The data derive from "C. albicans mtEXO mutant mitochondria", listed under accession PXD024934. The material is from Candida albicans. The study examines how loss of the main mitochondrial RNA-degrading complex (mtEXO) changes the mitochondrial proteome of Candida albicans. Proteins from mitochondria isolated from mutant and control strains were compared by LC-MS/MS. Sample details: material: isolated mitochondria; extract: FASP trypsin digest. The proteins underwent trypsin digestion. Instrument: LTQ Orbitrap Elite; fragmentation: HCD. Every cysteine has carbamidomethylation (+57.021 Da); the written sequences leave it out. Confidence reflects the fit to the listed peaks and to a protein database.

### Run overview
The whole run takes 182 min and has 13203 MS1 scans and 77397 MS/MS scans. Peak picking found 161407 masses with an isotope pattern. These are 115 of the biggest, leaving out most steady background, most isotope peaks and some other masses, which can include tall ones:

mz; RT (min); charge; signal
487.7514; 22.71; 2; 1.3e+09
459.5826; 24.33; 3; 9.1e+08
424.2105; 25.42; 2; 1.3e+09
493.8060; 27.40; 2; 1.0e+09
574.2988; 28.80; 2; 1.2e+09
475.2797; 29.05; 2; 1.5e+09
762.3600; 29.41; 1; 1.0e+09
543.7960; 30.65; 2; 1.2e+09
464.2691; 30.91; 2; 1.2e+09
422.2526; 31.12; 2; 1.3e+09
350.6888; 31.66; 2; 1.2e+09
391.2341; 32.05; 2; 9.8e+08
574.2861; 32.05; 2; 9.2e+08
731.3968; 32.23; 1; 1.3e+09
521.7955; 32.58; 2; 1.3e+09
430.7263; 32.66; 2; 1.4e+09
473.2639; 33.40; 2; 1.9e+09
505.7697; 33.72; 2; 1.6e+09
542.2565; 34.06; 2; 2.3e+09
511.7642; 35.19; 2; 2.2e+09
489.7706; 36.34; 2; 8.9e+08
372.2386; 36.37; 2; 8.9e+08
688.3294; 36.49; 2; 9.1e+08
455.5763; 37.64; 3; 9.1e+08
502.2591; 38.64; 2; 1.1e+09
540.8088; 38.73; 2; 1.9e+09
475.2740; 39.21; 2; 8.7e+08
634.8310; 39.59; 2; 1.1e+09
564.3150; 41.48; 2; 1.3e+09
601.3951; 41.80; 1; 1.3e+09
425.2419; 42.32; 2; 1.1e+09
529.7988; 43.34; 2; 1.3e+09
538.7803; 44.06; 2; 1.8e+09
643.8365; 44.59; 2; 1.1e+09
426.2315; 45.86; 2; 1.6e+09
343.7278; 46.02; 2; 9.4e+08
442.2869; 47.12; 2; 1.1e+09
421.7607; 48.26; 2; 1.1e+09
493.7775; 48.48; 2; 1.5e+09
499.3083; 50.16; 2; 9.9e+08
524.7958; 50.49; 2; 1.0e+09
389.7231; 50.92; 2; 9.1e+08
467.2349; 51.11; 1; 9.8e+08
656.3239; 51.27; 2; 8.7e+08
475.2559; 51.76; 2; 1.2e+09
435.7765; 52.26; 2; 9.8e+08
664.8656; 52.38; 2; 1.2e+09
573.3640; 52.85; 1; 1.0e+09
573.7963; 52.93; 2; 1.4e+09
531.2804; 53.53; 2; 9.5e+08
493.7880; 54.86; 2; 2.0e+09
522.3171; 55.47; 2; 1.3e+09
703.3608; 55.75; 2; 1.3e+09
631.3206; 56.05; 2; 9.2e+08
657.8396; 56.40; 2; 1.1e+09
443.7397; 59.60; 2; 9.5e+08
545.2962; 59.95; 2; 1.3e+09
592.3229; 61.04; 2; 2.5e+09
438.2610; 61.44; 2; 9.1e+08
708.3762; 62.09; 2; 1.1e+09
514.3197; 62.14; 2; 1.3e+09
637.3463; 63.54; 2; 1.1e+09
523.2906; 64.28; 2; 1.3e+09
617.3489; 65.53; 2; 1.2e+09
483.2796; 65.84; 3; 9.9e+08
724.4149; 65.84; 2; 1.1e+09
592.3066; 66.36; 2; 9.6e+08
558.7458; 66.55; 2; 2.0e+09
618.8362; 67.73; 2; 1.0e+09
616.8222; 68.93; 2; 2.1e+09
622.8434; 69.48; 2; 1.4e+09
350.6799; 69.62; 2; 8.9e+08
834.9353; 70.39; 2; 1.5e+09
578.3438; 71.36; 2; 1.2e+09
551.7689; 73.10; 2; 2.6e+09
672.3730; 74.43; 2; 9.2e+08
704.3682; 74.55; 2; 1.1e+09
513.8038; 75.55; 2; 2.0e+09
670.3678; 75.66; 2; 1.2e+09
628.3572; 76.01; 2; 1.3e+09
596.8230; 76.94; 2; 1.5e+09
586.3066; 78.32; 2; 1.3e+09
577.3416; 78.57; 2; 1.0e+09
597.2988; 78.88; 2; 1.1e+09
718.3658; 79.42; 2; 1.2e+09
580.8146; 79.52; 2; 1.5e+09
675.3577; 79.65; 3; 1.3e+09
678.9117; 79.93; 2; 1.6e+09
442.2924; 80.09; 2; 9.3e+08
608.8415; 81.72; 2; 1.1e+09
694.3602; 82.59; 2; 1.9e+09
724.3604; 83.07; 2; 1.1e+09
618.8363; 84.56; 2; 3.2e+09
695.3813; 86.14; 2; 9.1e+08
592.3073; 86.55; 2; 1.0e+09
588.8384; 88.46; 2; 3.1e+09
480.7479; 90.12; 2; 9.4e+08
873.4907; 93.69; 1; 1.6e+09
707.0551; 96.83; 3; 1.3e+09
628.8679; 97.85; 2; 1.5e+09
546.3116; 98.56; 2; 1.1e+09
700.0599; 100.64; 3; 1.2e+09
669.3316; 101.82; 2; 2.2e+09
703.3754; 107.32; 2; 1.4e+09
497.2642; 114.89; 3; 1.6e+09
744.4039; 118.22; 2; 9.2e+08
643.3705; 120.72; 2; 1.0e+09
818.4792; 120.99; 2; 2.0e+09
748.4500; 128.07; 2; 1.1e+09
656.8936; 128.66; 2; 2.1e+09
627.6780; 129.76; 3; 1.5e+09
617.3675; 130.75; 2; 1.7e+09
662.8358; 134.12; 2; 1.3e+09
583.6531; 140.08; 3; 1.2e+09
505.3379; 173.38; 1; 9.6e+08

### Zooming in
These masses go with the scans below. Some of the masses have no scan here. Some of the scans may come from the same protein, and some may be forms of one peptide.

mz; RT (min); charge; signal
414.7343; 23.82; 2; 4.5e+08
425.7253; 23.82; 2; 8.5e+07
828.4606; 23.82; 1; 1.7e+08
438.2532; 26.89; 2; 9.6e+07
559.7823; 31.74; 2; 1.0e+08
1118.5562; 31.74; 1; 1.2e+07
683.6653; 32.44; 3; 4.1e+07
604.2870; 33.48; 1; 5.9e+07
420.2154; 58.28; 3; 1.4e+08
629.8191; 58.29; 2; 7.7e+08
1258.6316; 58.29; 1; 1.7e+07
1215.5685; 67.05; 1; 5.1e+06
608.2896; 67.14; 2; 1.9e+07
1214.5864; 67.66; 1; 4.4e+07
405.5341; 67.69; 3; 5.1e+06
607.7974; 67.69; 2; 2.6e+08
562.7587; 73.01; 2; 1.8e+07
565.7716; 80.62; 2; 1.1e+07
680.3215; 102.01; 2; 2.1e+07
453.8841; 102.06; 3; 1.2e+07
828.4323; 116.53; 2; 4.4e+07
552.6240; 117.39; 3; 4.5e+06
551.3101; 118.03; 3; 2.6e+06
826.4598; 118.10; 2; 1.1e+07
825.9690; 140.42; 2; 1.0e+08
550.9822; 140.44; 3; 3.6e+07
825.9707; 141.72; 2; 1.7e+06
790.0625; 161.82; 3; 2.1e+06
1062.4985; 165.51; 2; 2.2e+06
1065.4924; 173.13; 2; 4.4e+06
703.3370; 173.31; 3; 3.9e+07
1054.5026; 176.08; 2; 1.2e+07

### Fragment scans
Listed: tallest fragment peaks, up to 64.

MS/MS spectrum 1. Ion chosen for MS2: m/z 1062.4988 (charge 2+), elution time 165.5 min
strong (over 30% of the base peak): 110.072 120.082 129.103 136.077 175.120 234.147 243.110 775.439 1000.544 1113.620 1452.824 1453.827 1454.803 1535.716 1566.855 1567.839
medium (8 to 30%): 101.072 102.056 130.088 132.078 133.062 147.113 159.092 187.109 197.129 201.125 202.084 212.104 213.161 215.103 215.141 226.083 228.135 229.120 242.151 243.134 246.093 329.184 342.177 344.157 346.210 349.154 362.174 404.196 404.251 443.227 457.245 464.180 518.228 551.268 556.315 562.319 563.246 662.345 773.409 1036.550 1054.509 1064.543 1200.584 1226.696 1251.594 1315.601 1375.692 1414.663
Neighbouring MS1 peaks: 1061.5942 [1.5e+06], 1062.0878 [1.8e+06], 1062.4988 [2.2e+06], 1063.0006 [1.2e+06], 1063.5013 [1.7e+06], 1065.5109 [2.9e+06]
Interpreted peaks: 120.08 imm F, 129.10 y1-H2O, 234.15 y2, 775.44 y9, 1315.60 y13, 147.11 y1, 563.25 b5, 349.15 int(SNF), 246.09 int(MGG), 562.32 y6, 242.15 int(AAV), 1414.66 y14, 464.18 int(DSNF), 404.25 y4, 362.17 int(FVD), 187.11 a2, 1200.58 y12, 130.09 y1-NH3, 215.10 b2
Sequence: VDSNFFVDFM(ox)MGGVSAAVSK
Probability: 50%
Not ruled out: VDSNFFVDFMM(ox)GGVSAAVSK [45%]
Protein: ADP/ATP translocase (PET9, Q5A516)
Likely co-fragmented peptide: LTNQVNPEILGGLVVEVGDR, charge 2, m/z 1061.59; its peaks: 175.12 y1, 215.14 b2, 329.18 b3, 457.25 b4, 1000.54 y10, 1113.62 y11, 1566.86 y15

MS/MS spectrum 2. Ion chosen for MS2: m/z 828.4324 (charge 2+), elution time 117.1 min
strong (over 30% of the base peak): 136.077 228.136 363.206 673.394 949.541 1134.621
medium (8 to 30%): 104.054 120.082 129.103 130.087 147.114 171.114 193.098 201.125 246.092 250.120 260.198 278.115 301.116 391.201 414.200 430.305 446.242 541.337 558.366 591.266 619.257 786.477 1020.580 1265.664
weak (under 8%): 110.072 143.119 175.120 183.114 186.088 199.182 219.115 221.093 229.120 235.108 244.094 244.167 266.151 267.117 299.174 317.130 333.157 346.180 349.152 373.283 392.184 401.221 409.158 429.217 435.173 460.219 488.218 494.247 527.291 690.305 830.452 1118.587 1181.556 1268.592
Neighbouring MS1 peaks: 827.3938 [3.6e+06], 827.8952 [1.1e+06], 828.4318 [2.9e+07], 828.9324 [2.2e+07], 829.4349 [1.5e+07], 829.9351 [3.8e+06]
Interpreted peaks: 136.08 imm Y, 363.21 a4, 949.54 y8, 228.14 b3, 1134.62 y10, 673.39 y6, 1020.58 y9, 786.48 y7, 558.37 y5, 171.11 b2, 278.12 int(GGY), 193.10 int(GY-CO), 1265.66 y11, 147.11 y1, 430.31 y4, 260.20 y2, 129.10 y1-H2O, 104.05 imm M, 541.34 y5-NH3, 246.09 int(MN), 130.09 y1-NH3, 301.12 int(DQG), 391.20 b4, 414.20 int(IDQG), 619.26 b6-NH3, 201.13 int(ID-CO), 409.16 int(YMN), 349.15 int(NAY), 317.13 int(MNA), 221.09 int(GY), 299.17 int(QGL), 229.12 int(ID), 186.09 int(NA), 373.28 y3, 392.18 int(YID), 143.12 a2, 235.11 int(AY), 244.09 int(DQ)
Sequence: LGGYMNAYIDQGLLK
Probability: 99%
Protein: NADH-ubiquinone oxidoreductase chain 5 (NAD5, Q9B8C9)

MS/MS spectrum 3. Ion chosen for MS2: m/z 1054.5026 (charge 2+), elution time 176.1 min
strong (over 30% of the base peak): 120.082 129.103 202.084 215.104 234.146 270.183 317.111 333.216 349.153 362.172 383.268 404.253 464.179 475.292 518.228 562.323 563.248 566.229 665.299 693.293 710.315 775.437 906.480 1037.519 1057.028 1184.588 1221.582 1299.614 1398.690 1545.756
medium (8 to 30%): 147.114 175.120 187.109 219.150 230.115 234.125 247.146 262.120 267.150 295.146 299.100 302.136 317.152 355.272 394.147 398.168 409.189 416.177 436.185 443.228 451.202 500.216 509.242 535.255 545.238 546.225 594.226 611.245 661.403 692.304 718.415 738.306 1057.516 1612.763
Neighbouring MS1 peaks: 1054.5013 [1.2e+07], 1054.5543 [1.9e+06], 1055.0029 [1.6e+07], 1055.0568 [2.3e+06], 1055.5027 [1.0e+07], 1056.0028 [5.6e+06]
Interpreted peaks: 120.08 imm F, 1299.61 y13, 775.44 y9, 234.15 y2, 562.32 y6, 906.48 y10, 464.18 int(DSNF), 202.08 int(SN), 215.10 b2, 563.25 b5, 1398.69 y14, 349.15 int(SNF), 1037.52 y11, 404.25 y4, 1184.59 y12, 333.22 y3, 1545.76 y15, 317.11 int(DSN), 710.32 b6, 475.29 y5, 693.29 b6-NH3, 362.17 int(FVD), 129.10 y1-H2O, 718.42 y8, 295.15 int(FF), 535.26 a5, 409.19 int(NFF), 147.11 y1, 546.23 b5-NH3, 416.18 b4, 398.17 b4-H2O, 187.11 a2, 262.12 int(NF), 230.12 int(SAA), 247.15 int(FV), 234.13 int(NF-CO), 299.10 int(DSN-H2O), 302.14 b3, 219.15 int(FV-CO), 509.24 int(FFVD), 267.15 int(FF-CO), 394.15 int(DFM), 692.30 b6-H2O, 545.24 b5-H2O
Sequence: VDSNFFVDFMMGGVSAAVSK
Probability: 99%
Protein: ADP/ATP translocase (PET9, Q5A516)

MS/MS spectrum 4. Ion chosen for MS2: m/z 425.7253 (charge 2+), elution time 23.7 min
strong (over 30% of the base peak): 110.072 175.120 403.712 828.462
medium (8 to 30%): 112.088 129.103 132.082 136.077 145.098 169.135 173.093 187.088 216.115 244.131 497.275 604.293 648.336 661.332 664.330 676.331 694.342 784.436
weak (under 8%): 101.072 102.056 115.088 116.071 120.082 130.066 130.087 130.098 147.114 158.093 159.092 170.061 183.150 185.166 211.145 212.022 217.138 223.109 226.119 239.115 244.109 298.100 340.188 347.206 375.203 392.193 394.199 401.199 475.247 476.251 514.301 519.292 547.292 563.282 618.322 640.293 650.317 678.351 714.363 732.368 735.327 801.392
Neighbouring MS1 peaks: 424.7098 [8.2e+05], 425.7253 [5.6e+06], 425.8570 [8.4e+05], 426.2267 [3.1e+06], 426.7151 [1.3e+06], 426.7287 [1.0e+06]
Interpreted peaks: -
Sequence: unknown

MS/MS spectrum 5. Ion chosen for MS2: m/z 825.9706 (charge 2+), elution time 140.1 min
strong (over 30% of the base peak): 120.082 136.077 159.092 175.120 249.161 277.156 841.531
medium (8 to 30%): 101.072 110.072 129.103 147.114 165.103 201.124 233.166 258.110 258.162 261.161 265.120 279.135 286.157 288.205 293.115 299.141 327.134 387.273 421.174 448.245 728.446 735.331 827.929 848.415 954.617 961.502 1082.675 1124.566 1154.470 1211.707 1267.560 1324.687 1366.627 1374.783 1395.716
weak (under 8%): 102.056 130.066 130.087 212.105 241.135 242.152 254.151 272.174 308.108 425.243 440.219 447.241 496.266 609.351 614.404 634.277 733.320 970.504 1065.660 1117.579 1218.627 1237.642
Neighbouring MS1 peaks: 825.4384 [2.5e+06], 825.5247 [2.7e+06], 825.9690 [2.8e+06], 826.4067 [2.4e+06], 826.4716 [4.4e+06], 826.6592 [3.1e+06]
Interpreted peaks: 136.08 imm Y, 249.16 a2, 841.53 y7, 175.12 y1, 277.16 b2, 954.62 y8, 728.45 y6, 1211.71 y10, 1082.68 y9, 1374.78 y11, 293.12 int(YE), 101.07 imm Q, 421.17 int(YEQ), 299.14 int(YY-CO), 387.27 y3, 258.11 int(EQ), 265.12 int(YE-CO), 288.21 y2, 327.13 int(YY), 102.06 imm E, 614.40 y5, 242.15 int(QI), 440.22 b3
Sequence: IYYEQILNNIVIR
Probability: 99%
Protein: NADH-ubiquinone oxidoreductase chain 5 (NAD5, Q9B8C9)

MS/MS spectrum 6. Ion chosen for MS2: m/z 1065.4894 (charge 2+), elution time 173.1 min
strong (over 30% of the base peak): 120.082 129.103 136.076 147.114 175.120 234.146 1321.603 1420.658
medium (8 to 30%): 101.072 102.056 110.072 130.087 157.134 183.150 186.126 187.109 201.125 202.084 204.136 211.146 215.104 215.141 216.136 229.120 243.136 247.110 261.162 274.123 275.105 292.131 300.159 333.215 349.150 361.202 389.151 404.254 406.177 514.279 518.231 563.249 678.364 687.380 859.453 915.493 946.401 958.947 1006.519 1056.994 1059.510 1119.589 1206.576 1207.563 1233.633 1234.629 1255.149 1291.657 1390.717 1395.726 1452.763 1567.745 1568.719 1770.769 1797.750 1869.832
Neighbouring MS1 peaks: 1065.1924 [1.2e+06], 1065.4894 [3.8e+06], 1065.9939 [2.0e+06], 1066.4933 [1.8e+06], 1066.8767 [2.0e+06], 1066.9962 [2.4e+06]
Interpreted peaks: 120.08 imm F, 234.15 y2, 129.10 y1-H2O, 147.11 y1, 1321.60 y13, 1420.66 y14, 130.09 y1-NH3, 215.10 b2, 563.25 b5, 1567.75 y15, 187.11 a2, 349.15 int(SNF), 333.22 y3, 946.40 b8, 216.14 y2-H2O, 404.25 y4, 1797.75 b17, 1056.99 parent-NH3++
Sequence: VDSNFFVDFMMGGVSAAVSK with a sodium ion in place of a proton (+21.982 Da) (unlocalised)
Probability: 40%
Protein: ADP/ATP translocase (PET9, Q5A516), if the peptide is right

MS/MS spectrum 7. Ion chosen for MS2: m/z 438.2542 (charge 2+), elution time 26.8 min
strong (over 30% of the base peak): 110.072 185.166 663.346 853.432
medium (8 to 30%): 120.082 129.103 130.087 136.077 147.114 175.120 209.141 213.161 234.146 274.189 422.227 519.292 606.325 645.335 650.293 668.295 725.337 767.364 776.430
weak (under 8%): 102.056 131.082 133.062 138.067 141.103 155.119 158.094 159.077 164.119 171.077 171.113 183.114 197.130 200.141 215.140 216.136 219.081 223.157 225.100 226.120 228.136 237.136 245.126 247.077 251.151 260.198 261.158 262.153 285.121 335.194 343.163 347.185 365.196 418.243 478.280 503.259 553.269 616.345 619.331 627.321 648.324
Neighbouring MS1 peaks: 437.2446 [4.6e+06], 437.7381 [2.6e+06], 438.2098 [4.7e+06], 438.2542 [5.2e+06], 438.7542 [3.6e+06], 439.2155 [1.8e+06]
Interpreted peaks: 663.35 y7, 185.17 a2, 776.43 y8, 213.16 b2, 175.12 y1, 606.33 y6, 645.34 y7-H2O, 519.29 y5, 418.24 y4, 245.13 y2-NH3, 171.11 int(LG), 131.08 int(TG-CO), 159.08 int(TG), 158.09 y1-NH3, 262.15 y2
Sequence: VLGSTGVSR
Probability: 99%
Protein: NADH-ubiquinone oxidoreductase chain 5 (NAD5, Q9B8C9)

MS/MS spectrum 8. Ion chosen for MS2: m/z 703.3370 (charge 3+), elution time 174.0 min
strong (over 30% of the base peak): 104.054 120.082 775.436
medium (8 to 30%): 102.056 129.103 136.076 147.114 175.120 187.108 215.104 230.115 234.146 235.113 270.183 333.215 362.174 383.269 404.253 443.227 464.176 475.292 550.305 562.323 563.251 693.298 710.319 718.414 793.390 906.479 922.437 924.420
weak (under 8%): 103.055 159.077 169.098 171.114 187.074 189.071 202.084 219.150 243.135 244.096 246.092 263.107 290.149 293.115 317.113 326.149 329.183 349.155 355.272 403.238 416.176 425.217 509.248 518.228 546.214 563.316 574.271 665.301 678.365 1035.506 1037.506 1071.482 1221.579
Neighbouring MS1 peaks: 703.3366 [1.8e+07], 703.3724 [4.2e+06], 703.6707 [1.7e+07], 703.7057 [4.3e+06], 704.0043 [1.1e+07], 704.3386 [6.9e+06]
The same neutral mass as scan 3, at another charge, but 2 min earlier. Recurring here: that scan's y2, y3, y4, y5, y6, y8, y9 and y10.
Interpreted peaks: 120.08 imm F, 104.05 imm M, 775.44 y9, 234.15 y2, 562.32 y6, 906.48 y10, 718.41 y8, 129.10 y1-H2O, 333.22 y3, 404.25 y4, 215.10 b2, 475.29 y5, 362.17 int(FVD), 147.11 y1, 924.42 b8, 710.32 b6, 563.25 b5, 230.12 int(SAA), 187.11 a2, 693.30 b6-NH3, 349.16 int(SNF), 329.18 int(VSAA), 189.07 int(MG), 159.08 int(SA), 202.08 int(SN), 263.11 int(DF), 317.11 int(DSN), 171.11 int(AV), 1071.48 b9, 246.09 int(MGG), 416.18 b4
Sequence: VDSNFFVDFMMGGVSAAVSK
Probability: 99%
Protein: ADP/ATP translocase (PET9, Q5A516)

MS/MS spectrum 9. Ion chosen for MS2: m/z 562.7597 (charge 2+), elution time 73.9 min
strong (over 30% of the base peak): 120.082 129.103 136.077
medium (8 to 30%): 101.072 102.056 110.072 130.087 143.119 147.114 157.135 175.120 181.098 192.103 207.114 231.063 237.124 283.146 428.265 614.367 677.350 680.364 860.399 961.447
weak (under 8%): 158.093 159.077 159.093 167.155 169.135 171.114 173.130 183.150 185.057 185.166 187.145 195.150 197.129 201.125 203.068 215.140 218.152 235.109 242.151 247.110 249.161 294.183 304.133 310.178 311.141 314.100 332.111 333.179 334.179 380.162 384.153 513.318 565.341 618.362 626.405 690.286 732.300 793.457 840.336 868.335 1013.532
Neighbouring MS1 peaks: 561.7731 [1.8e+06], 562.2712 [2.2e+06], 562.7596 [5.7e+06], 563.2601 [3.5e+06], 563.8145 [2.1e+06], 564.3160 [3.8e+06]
Interpreted peaks: 136.08 imm Y, 120.08 imm F, 129.10 y1-H2O, 860.40 y7, 147.11 y1, 237.12 a2, 130.09 y1-NH3, 961.45 y8, 247.11 b2-H2O, 304.13 b3-H2O, 690.29 y5, 294.18 y2
Sequence: YTGIVDCFK + a sodium ion in place of a proton (+21.982 Da) (site open)
Probability: 90%
Protein: ADP/ATP translocase (PET9, Q5A516)

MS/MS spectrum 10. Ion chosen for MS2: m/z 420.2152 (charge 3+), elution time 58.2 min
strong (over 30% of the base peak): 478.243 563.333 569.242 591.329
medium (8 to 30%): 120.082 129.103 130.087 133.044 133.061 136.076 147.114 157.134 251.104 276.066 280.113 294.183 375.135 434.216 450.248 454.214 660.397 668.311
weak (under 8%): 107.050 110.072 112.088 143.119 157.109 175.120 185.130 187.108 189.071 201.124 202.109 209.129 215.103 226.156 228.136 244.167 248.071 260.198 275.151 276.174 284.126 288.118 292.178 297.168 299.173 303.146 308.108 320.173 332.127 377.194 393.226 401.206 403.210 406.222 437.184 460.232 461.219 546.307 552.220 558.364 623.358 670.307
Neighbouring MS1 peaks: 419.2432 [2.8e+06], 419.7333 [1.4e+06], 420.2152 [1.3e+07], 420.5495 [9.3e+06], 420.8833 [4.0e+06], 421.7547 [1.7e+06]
Interpreted peaks: 478.24 b4, 563.33 a5, 569.24 y4, 591.33 b5, 120.08 imm F, 668.31 y5, 294.18 y2, 454.21 y3, 450.25 a4, 147.11 y1, 129.10 y1-H2O, 276.07 int(DC), 136.08 imm Y, 375.14 int(VDC), 133.04 imm C(cam), 130.09 y1-NH3, 280.11 int(CF-CO), 460.23 b4-H2O, 112.09 imm R-NH3, 215.10 int(VD), 320.17 b2, 202.11 b3-H2O++, 276.17 y2-H2O, 248.07 int(DC-CO), 292.18 a2, 393.23 a3, 308.11 int(CF), 187.11 int(VD-CO), 461.22 b4-NH3, 303.15 b2-NH3, 552.22 y4-NH3, 437.18 y3-NH3
Sequence: RYTGIVDCFK
Probability: 98%
Protein: ADP/ATP translocase (PET9, Q5A516)

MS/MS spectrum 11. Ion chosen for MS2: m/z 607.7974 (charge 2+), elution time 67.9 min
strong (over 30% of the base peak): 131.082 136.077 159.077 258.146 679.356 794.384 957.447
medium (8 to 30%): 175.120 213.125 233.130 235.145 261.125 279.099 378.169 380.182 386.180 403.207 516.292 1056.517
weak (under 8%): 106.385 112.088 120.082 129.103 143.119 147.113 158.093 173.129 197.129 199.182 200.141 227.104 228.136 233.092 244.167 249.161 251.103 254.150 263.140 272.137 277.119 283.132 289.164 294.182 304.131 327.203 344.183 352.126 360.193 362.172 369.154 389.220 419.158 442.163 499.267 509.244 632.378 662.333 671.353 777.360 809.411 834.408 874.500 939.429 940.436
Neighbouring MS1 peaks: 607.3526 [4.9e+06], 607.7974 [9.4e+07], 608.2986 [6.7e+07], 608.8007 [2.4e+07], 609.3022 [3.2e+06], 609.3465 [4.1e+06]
Interpreted peaks: 957.45 y7, 159.08 b2, 679.36 y5, 794.38 y6, 136.08 imm Y, 131.08 a2, 258.15 b3, 516.29 y4, 235.15 int(VY-CO), 403.21 y3, 1056.52 y8, 175.12 y1, 279.10 int(YD), 386.18 y3-NH3, 378.17 int(VYD), 263.14 int(VY), 251.10 int(YD-CO), 289.16 y2, 228.14 int(LN), 442.16 int(YDY), 272.14 y2-NH3, 662.33 y5-NH3, 777.36 y6-NH3, 200.14 int(LN-CO), 112.09 imm R-NH3, 158.09 y1-NH3, 939.43 y7-H2O, 499.27 y4-NH3
Sequence: SAVYDYLNNR
Probability: 99%
Protein: NADH-ubiquinone oxidoreductase chain 5 (NAD5, Q9B8C9)

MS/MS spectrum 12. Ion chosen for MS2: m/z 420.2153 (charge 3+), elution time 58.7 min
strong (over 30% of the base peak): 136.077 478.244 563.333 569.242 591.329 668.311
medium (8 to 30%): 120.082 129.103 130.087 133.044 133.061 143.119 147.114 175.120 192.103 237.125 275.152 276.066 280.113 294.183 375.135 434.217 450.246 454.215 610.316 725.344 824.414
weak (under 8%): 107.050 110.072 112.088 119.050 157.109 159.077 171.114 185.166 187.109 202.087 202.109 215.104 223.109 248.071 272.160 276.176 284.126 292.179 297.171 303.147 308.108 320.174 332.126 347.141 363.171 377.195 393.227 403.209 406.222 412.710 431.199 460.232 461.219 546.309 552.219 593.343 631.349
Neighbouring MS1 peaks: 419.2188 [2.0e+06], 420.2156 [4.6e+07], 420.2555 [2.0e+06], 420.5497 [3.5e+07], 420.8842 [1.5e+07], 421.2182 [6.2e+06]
The same precursor as scan 10. The peaks in common include scan 10's b2, b4, b5, y1, y2, y3, y4 and y5.
Interpreted peaks: 478.24 b4, 136.08 imm Y, 563.33 a5, 569.24 y4, 591.33 b5, 668.31 y5, 294.18 y2, 454.22 y3, 143.12 int(GI-CO), 120.08 imm F, 450.25 a4, 276.07 int(DC), 129.10 y1-H2O, 375.14 int(VDC), 147.11 y1, 133.04 imm C(cam), 280.11 int(CF-CO), 130.09 y1-NH3, 171.11 int(GI), 112.09 imm R-NH3, 215.10 int(VD), 460.23 b4-H2O, 248.07 int(DC-CO), 159.08 int(TG), 320.17 b2, 202.11 b3-H2O++, 461.22 b4-NH3, 393.23 a3, 308.11 int(CF), 187.11 int(VD-CO), 292.18 a2, 552.22 y4-NH3, 303.15 b2-NH3, 272.16 int(TGI)
Sequence: RYTGIVDCFK
Probability: 90%
Protein: ADP/ATP translocase (PET9, Q5A516)

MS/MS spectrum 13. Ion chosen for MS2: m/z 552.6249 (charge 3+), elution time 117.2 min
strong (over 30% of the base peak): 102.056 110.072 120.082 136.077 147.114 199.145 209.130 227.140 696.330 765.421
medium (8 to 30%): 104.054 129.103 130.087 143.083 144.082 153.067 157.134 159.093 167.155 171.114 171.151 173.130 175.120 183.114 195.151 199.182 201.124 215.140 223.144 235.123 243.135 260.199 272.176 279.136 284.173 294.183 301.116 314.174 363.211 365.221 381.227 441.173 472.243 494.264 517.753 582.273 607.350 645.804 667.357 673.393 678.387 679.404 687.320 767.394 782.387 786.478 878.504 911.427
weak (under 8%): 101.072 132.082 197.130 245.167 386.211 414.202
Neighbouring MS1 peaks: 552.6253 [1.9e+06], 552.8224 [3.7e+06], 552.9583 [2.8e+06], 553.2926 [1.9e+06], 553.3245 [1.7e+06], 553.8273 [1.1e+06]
The same neutral mass as scan 2, at another charge and at about the same time. Recurring here: that scan's b2, y1, y2, y6 and y7.
Interpreted peaks: 136.08 imm Y, 147.11 y1, 129.10 y1-H2O, 130.09 y1-NH3, 673.39 y6, 786.48 y7, 260.20 y2, 104.05 imm M, 171.11 b2, 101.07 imm Q
Sequence: LGGYMNAYIDQGLLK
Probability: 90%
Protein: NADH-ubiquinone oxidoreductase chain 5 (NAD5, Q9B8C9)

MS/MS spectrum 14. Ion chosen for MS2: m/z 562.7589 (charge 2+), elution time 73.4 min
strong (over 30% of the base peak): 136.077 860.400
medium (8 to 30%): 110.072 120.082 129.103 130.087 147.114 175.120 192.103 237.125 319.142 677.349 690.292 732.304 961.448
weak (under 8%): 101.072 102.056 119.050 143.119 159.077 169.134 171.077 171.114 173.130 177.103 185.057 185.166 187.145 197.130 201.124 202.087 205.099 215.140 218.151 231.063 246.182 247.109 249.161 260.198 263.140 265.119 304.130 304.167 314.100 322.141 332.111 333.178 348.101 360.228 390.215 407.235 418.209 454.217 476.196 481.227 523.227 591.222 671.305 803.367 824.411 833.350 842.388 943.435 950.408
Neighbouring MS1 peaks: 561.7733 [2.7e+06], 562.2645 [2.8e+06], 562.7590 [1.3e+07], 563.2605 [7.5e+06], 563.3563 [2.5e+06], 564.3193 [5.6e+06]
The same precursor as scan 9. Recurring here: that scan's y1, y5, y7 and y8.
Interpreted peaks: 136.08 imm Y, 860.40 y7, 237.13 a2, 120.08 imm F, 961.45 y8, 129.10 y1-H2O, 147.11 y1, 130.09 y1-NH3, 690.29 y5, 143.12 int(GI-CO), 265.12 b2, 304.13 b3-H2O, 671.31 b6, 481.23 y8++, 247.11 b2-H2O, 159.08 int(TG), 591.22 y4, 171.11 int(GI), 454.22 y3, 842.39 y7-H2O, 943.44 y8-H2O, 322.14 b3
Sequence: YTGIVDCFK with a sodium ion in place of a proton (+21.982 Da) (unlocalised)
Probability: 90%
Protein: ADP/ATP translocase (PET9, Q5A516)

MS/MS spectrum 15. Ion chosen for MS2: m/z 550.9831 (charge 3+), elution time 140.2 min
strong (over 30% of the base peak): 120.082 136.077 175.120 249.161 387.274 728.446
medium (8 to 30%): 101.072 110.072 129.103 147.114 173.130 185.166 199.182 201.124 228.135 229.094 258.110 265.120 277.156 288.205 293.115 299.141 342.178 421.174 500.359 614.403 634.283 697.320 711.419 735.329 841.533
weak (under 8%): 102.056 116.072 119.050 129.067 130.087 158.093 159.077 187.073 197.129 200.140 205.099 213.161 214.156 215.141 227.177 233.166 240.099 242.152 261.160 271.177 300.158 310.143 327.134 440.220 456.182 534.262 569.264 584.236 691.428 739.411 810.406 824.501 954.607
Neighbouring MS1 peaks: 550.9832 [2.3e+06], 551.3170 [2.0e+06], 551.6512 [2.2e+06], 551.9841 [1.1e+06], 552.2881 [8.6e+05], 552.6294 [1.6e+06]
The same neutral mass as scan 5, at another charge and at about the same time. Recurring here: scan 5's b3, y1, y2, y3, y5, y6, y7 and y8.
Interpreted peaks: 136.08 imm Y, 387.27 y3, 728.45 y6, 175.12 y1, 249.16 a2, 277.16 b2, 421.17 int(YEQ), 841.53 y7, 614.40 y5, 500.36 y4, 711.42 y6-NH3, 288.21 y2, 293.12 int(YE), 101.07 imm Q, 199.18 int(IL-CO), 265.12 int(YE-CO), 299.14 int(YY-CO), 229.09 int(NN), 697.32 b5, 185.17 int(IV-CO), 228.14 int(LN), 258.11 int(EQ), 342.18 int(LNN), 271.18 y2-NH3, 213.16 int(IV), 227.18 int(IL), 569.26 b4, 327.13 int(YY), 824.50 y7-NH3, 534.26 int(YEQI), 440.22 b3, 214.16 int(QI-CO), 456.18 int(YYE), 810.41 b6, 102.06 imm E, 158.09 y1-NH3, 200.14 int(LN-CO), 242.15 int(QI), 240.10 int(EQ-H2O), 584.24 int(YYEQ), 954.61 y8
Sequence: IYYEQILNNIVIR
Probability: 99%
Protein: NADH-ubiquinone oxidoreductase chain 5 (NAD5, Q9B8C9)

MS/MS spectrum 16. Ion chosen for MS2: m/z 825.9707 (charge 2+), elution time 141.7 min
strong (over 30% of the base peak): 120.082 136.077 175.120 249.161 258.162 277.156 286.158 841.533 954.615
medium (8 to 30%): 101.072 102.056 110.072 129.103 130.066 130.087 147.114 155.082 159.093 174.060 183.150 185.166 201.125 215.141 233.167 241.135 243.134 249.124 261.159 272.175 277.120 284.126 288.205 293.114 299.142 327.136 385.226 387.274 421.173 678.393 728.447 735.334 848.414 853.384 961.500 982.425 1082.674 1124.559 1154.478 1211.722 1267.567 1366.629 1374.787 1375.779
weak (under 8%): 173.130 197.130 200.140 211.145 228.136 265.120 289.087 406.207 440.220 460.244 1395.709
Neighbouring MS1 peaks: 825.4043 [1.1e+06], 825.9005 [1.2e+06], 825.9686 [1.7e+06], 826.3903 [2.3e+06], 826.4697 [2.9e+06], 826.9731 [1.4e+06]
The same precursor as scan 5, but 2 min later. Recurring here: scan 5's y2, y3, y6, y7, y8, y9, y10 and y11.
Interpreted peaks: 136.08 imm Y, 841.53 y7, 249.16 a2, 277.16 b2, 175.12 y1, 954.62 y8, 728.45 y6, 1082.67 y9, 1211.72 y10, 1375.78 y11 isotope, 1374.79 y11, 101.07 imm Q, 421.17 int(YEQ), 387.27 y3, 102.06 imm E, 288.21 y2, 440.22 b3
Sequence: IYYEQILNNIVIR
Probability: 99%
Protein: NADH-ubiquinone oxidoreductase chain 5 (NAD5, Q9B8C9)

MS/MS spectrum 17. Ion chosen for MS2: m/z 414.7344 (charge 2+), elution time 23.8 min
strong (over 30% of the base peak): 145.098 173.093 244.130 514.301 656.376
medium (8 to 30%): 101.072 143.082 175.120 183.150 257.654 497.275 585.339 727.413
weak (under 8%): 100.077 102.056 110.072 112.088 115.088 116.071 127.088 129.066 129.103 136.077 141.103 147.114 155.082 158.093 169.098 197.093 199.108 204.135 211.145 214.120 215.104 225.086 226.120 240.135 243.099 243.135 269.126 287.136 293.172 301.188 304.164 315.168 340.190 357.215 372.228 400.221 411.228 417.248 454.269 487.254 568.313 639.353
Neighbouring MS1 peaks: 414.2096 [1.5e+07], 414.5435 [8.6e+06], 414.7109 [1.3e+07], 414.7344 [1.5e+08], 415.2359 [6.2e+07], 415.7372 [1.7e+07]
Interpreted peaks: 145.10 a2, 173.09 b2, 656.38 y6, 514.30 y4, 244.13 b3, 585.34 y5, 175.12 y1, 257.65 y4++, 497.28 y4-NH3, 183.15 int(PI-CO), 143.08 int(AA), 727.41 y7, 115.09 int(AA-CO), 226.12 b3-H2O, 211.15 int(PI), 417.25 y3, 287.14 y2-NH3, 340.19 int(PIE), 304.16 y2, 169.10 int(AP), 240.14 int(AAP), 568.31 y5-NH3, 158.09 y1-NH3, 155.08 b2-H2O, 112.09 imm R-NH3, 639.35 y6-NH3, 141.10 int(AP-CO), 400.22 y3-NH3, 293.17 y5++, 315.17 b4, 102.06 imm E, 214.12 int(AAA), 243.14 int(IE), 411.23 int(APIE)
Sequence: TAAAPIER
Probability: 99%
Protein: ADP/ATP translocase (PET9, Q5A516)

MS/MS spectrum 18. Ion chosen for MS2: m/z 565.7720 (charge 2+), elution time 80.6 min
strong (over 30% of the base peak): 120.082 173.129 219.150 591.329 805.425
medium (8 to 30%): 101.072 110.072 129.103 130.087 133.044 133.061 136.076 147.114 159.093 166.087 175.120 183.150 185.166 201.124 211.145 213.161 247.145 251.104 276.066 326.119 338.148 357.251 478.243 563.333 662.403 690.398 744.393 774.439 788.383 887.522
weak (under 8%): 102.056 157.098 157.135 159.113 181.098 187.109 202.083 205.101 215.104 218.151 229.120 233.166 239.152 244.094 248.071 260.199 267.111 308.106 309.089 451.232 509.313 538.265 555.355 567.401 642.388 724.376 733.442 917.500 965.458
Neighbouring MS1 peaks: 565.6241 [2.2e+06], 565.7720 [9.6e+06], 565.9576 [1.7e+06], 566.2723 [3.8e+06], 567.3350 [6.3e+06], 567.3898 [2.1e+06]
Compared with scan 10, the neutral mass is about 128.09 Da lighter. The peaks in common include that scan's b4 and b5. Shifted by that mass: that scan's y2 to 166.09 (y1 here), y3 to 326.12 (y2 here).
Interpreted peaks: 120.08 imm F, 805.43 b7, 591.33 b5, 136.08 imm Y, 133.04 imm C(cam), 166.09 y1, 662.40 a6, 563.33 a5, 690.40 b6, 326.12 y2, 478.24 b4, 308.11 y2-H2O, 965.46 b8
Sequence: RYTGIVDCF
Probability: 99%
Protein: ADP/ATP translocase (PET9, Q5A516)

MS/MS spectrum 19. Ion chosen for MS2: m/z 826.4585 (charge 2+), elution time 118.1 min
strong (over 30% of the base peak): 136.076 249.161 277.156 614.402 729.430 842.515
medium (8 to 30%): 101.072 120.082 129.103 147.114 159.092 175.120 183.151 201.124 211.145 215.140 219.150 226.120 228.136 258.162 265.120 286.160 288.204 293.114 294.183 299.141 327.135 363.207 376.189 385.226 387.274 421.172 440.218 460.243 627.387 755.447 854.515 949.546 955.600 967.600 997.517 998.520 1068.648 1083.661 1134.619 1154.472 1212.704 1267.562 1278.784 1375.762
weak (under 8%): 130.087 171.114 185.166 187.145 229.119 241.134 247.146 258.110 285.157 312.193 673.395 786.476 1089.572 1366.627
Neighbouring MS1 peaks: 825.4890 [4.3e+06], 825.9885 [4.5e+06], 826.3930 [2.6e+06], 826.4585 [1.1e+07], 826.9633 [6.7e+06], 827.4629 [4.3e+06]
Compared with scan 15, the neutral mass is about 0.97 Da heavier. Shared peaks include scan 15's b2, b3, y1, y2, y3 and y5. Moved by the same mass: scan 15's y6 to 729.43, y7 to 842.52, y8 to 955.60.
Interpreted peaks: 136.08 imm Y, 842.52 y7, 249.16 a2, 729.43 y6, 614.40 y5, 277.16 b2, 175.12 y1, 955.60 y8, 228.14 int(NI), 421.17 int(YEQ), 1083.66 y9, 293.11 int(YE), 1212.70 y10, 1375.76 y11, 101.07 imm Q, 201.12 int(LN(deam)-CO), 299.14 int(YY-CO), 288.20 y2, 265.12 int(YE-CO), 440.22 b3, 387.27 y3, 327.14 int(YY), 229.12 int(LN(deam)), 258.11 int(EQ)
Sequence: IYYEQILN(deam)NIVIR
Probability: 98%
Protein: NADH-ubiquinone oxidoreductase chain 5 (NAD5, Q9B8C9)

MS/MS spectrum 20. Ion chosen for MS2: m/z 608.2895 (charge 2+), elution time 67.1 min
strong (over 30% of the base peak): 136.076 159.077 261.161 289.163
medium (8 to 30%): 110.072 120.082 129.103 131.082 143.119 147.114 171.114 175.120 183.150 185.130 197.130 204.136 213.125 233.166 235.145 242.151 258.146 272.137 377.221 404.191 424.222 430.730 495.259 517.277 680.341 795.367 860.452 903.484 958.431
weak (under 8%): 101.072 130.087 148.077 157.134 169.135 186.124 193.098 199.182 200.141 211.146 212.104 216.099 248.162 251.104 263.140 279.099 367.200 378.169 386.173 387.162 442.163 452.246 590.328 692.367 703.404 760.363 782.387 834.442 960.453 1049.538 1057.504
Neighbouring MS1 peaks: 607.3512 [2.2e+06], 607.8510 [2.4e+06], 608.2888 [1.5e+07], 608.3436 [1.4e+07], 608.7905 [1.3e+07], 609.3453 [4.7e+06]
Compared with scan 11, this peptide measures about 0.98 Da heavier. The peaks in common include scan 11's b2, b3, y1 and y2. Moved by the same mass: that scan's y3 to 404.19, y4 to 517.28, y5 to 680.34, y6 to 795.37, y7 to 958.43.
Interpreted peaks: 289.16 y2, 159.08 b2, 136.08 imm Y, 131.08 a2, 958.43 y7, 795.37 y6, 258.15 b3, 680.34 y5, 404.19 y3, 175.12 y1, 143.12 int(AV-CO), 517.28 y4, 235.15 int(VY-CO), 272.14 y2-NH3, 171.11 int(AV), 279.10 int(YD), 251.10 int(YD-CO), 378.17 int(VYD), 387.16 y3-NH3, 1057.50 y8, 263.14 int(VY), 442.16 int(YDY)
Sequence: SAVYDYLN(deam)NR
Probability: 99%
Protein: NADH-ubiquinone oxidoreductase chain 5 (NAD5, Q9B8C9)

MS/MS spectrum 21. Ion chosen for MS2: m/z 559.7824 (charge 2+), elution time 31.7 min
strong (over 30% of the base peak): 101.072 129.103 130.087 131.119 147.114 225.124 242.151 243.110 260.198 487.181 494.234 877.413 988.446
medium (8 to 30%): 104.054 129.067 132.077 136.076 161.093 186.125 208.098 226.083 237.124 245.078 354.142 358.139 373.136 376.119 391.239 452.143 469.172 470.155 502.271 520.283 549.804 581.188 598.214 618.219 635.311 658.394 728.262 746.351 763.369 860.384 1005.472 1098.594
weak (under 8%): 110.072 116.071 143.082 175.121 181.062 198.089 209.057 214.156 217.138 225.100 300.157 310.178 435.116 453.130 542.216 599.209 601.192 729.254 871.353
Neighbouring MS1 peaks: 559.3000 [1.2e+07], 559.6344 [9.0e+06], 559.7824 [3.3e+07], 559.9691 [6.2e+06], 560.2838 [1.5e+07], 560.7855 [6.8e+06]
Interpreted peaks: 147.11 y1, 877.41 y7, 129.10 y1-H2O, 130.09 y1-NH3, 242.15 b2, 243.11 int(QN), 260.20 y2, 225.12 b2-NH3, 487.18 int(NQDE), 988.45 y8-NH3, 101.07 imm Q, 494.23 y8-H2O++, 520.28 y4, 391.24 y3, 635.31 y5, 763.37 y6, 860.38 y7-NH3, 376.12 int(DEM), 1005.47 y8, 358.14 int(NQD), 245.08 int(DE), 373.14 int(QDE), 502.27 y4-H2O, 104.05 imm M, 214.16 a2
Sequence: IQNQDEMIK
Probability: 99%
Protein: ADP/ATP translocase (PET9, Q5A516)

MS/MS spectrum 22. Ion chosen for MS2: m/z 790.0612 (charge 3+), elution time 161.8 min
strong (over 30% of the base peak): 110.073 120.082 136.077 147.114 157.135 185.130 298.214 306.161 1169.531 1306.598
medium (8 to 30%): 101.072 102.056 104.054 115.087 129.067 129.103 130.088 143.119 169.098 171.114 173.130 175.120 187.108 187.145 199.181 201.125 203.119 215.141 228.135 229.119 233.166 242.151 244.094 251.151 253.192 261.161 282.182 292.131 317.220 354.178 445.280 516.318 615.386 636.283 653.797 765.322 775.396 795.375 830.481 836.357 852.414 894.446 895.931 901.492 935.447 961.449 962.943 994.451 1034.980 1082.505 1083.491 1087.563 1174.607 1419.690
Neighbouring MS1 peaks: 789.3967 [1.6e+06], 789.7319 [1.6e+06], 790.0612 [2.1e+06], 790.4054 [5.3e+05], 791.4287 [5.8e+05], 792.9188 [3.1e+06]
Interpreted peaks: 120.08 imm F, 185.13 b2, 157.14 a2, 306.16 y2, 298.21 b3, 1169.53 y10, 1306.60 y11, 110.07 imm H, 895.93 y17++, 961.45 y18++, 233.17 int(LF-CO), 261.16 int(LF), 1082.51 y9, 935.45 y8, 836.36 y7, 175.12 y1, 1419.69 y12, 102.06 imm E, 653.80 y11++, 101.07 imm Q, 169.10 int(SV-H2O), 104.05 imm M, 1034.98 y19++, 171.11 int(VA), 244.09 int(QD), 187.11 int(SV), 765.32 y6, 636.28 y5, 445.28 b4, 143.12 int(VA-CO), 251.15 int(IH), 129.07 int(GA)
Sequence: ALLFMGAGSVIHSFVAESQDMR picked at isotope +2
Probability: 99%
Protein: NADH-ubiquinone oxidoreductase chain 5 (NAD5, Q9B8C9)

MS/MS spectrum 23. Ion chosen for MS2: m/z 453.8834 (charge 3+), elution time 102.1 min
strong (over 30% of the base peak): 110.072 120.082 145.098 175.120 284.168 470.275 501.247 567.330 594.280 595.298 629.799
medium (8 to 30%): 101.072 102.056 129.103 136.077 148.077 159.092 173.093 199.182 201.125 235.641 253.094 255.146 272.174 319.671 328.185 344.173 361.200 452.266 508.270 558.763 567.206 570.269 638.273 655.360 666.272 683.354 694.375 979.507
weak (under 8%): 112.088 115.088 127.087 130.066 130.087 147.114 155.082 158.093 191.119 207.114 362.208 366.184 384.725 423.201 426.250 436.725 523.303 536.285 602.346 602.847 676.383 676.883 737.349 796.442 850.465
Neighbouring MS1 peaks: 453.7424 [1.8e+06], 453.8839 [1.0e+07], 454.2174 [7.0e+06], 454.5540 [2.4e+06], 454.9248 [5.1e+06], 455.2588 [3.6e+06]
Interpreted peaks: 145.10 a2, 594.28 y10++, 120.08 imm F, 595.30 y4, 629.80 y11++, 175.12 y1, 173.09 b2, 159.09 imm W, 666.27 b7, 567.21 b6, 361.20 y2, 508.27 y3, 558.76 y9++, 344.17 y2-NH3, 102.06 imm E, 694.38 y5, 979.51 y8, 158.09 y1-NH3, 112.09 imm R-NH3, 155.08 b2-H2O, 850.47 y7
Sequence: TAADEGVVSFWR with a sodium ion in place of a proton (+21.982 Da) (unlocalised)
Probability: 90%
Protein: ADP/ATP translocase (PET9, Q5A516)

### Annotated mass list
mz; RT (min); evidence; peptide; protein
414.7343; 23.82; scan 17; TAAAPIER; PET9
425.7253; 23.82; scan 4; unassigned; -
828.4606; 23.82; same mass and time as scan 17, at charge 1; TAAAPIER; PET9
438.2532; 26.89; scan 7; VLGSTGVSR; NAD5
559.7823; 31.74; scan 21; IQNQDEMIK; PET9
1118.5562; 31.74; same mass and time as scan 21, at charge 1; IQNQDEMIK; PET9
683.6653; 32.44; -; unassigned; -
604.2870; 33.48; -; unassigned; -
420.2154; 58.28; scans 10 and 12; RYTGIVDCFK; PET9
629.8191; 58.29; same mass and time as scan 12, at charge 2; RYTGIVDCFK; PET9
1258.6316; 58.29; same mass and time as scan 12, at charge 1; RYTGIVDCFK; PET9
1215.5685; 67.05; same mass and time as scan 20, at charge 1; SAVYDYLN(deam)NR; NAD5
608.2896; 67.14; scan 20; SAVYDYLN(deam)NR; NAD5
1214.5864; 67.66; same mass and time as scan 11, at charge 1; SAVYDYLNNR; NAD5
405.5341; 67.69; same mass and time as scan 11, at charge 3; SAVYDYLNNR; NAD5
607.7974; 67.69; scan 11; SAVYDYLNNR; NAD5
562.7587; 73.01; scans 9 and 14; YTGIVDCFK with a sodium ion in place of a proton (+21.982 Da) (unlocalised); PET9
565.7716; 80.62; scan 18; RYTGIVDCF; PET9
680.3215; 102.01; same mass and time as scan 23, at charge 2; TAADEGVVSFWR, carrying a sodium ion in place of a proton (+21.982 Da) at an undetermined site; PET9
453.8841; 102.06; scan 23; TAADEGVVSFWR, carrying a sodium ion in place of a proton (+21.982 Da) at an undetermined site; PET9
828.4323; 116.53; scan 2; LGGYMNAYIDQGLLK; NAD5
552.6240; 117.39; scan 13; LGGYMNAYIDQGLLK; NAD5
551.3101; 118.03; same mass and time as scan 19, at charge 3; IYYEQILN(deam)NIVIR; NAD5
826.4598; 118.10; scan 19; IYYEQILN(deam)NIVIR; NAD5
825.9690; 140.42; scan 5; IYYEQILNNIVIR; NAD5
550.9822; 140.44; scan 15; IYYEQILNNIVIR; NAD5
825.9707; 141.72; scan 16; IYYEQILNNIVIR; NAD5
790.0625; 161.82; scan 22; ALLFMGAGSVIHSFVAESQDMR picked at isotope +2; NAD5
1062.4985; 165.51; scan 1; VDSNFFVDFM(ox)MGGVSAAVSK (site uncertain); PET9
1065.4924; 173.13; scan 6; VDSNFFVDFMMGGVSAAVSK with a sodium ion in place of a proton (+21.982 Da); the site is not settled (only a guess); PET9, if the peptide is right
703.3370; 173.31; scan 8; VDSNFFVDFMMGGVSAAVSK; PET9
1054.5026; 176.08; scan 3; VDSNFFVDFMMGGVSAAVSK; PET9

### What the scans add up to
- Scans 1, 3, 8, 9, 10, 12, 14, 17, 18, 21 and 23: 7 peptides of ADP/ATP translocase (PET9, Q5A516). These scans cover residues 2-29, 34-42, 49-58 and 60-71 of its 301 residues. Scan 6 may belong here too.
- Scans 2, 5, 7, 11, 13, 15, 16, 19, 20 and 22: 5 peptides of NADH-ubiquinone oxidoreductase chain 5 (NAD5, Q9B8C9). These scans cover residues 292-313, 483-505 and 510-533 of its 552 residues.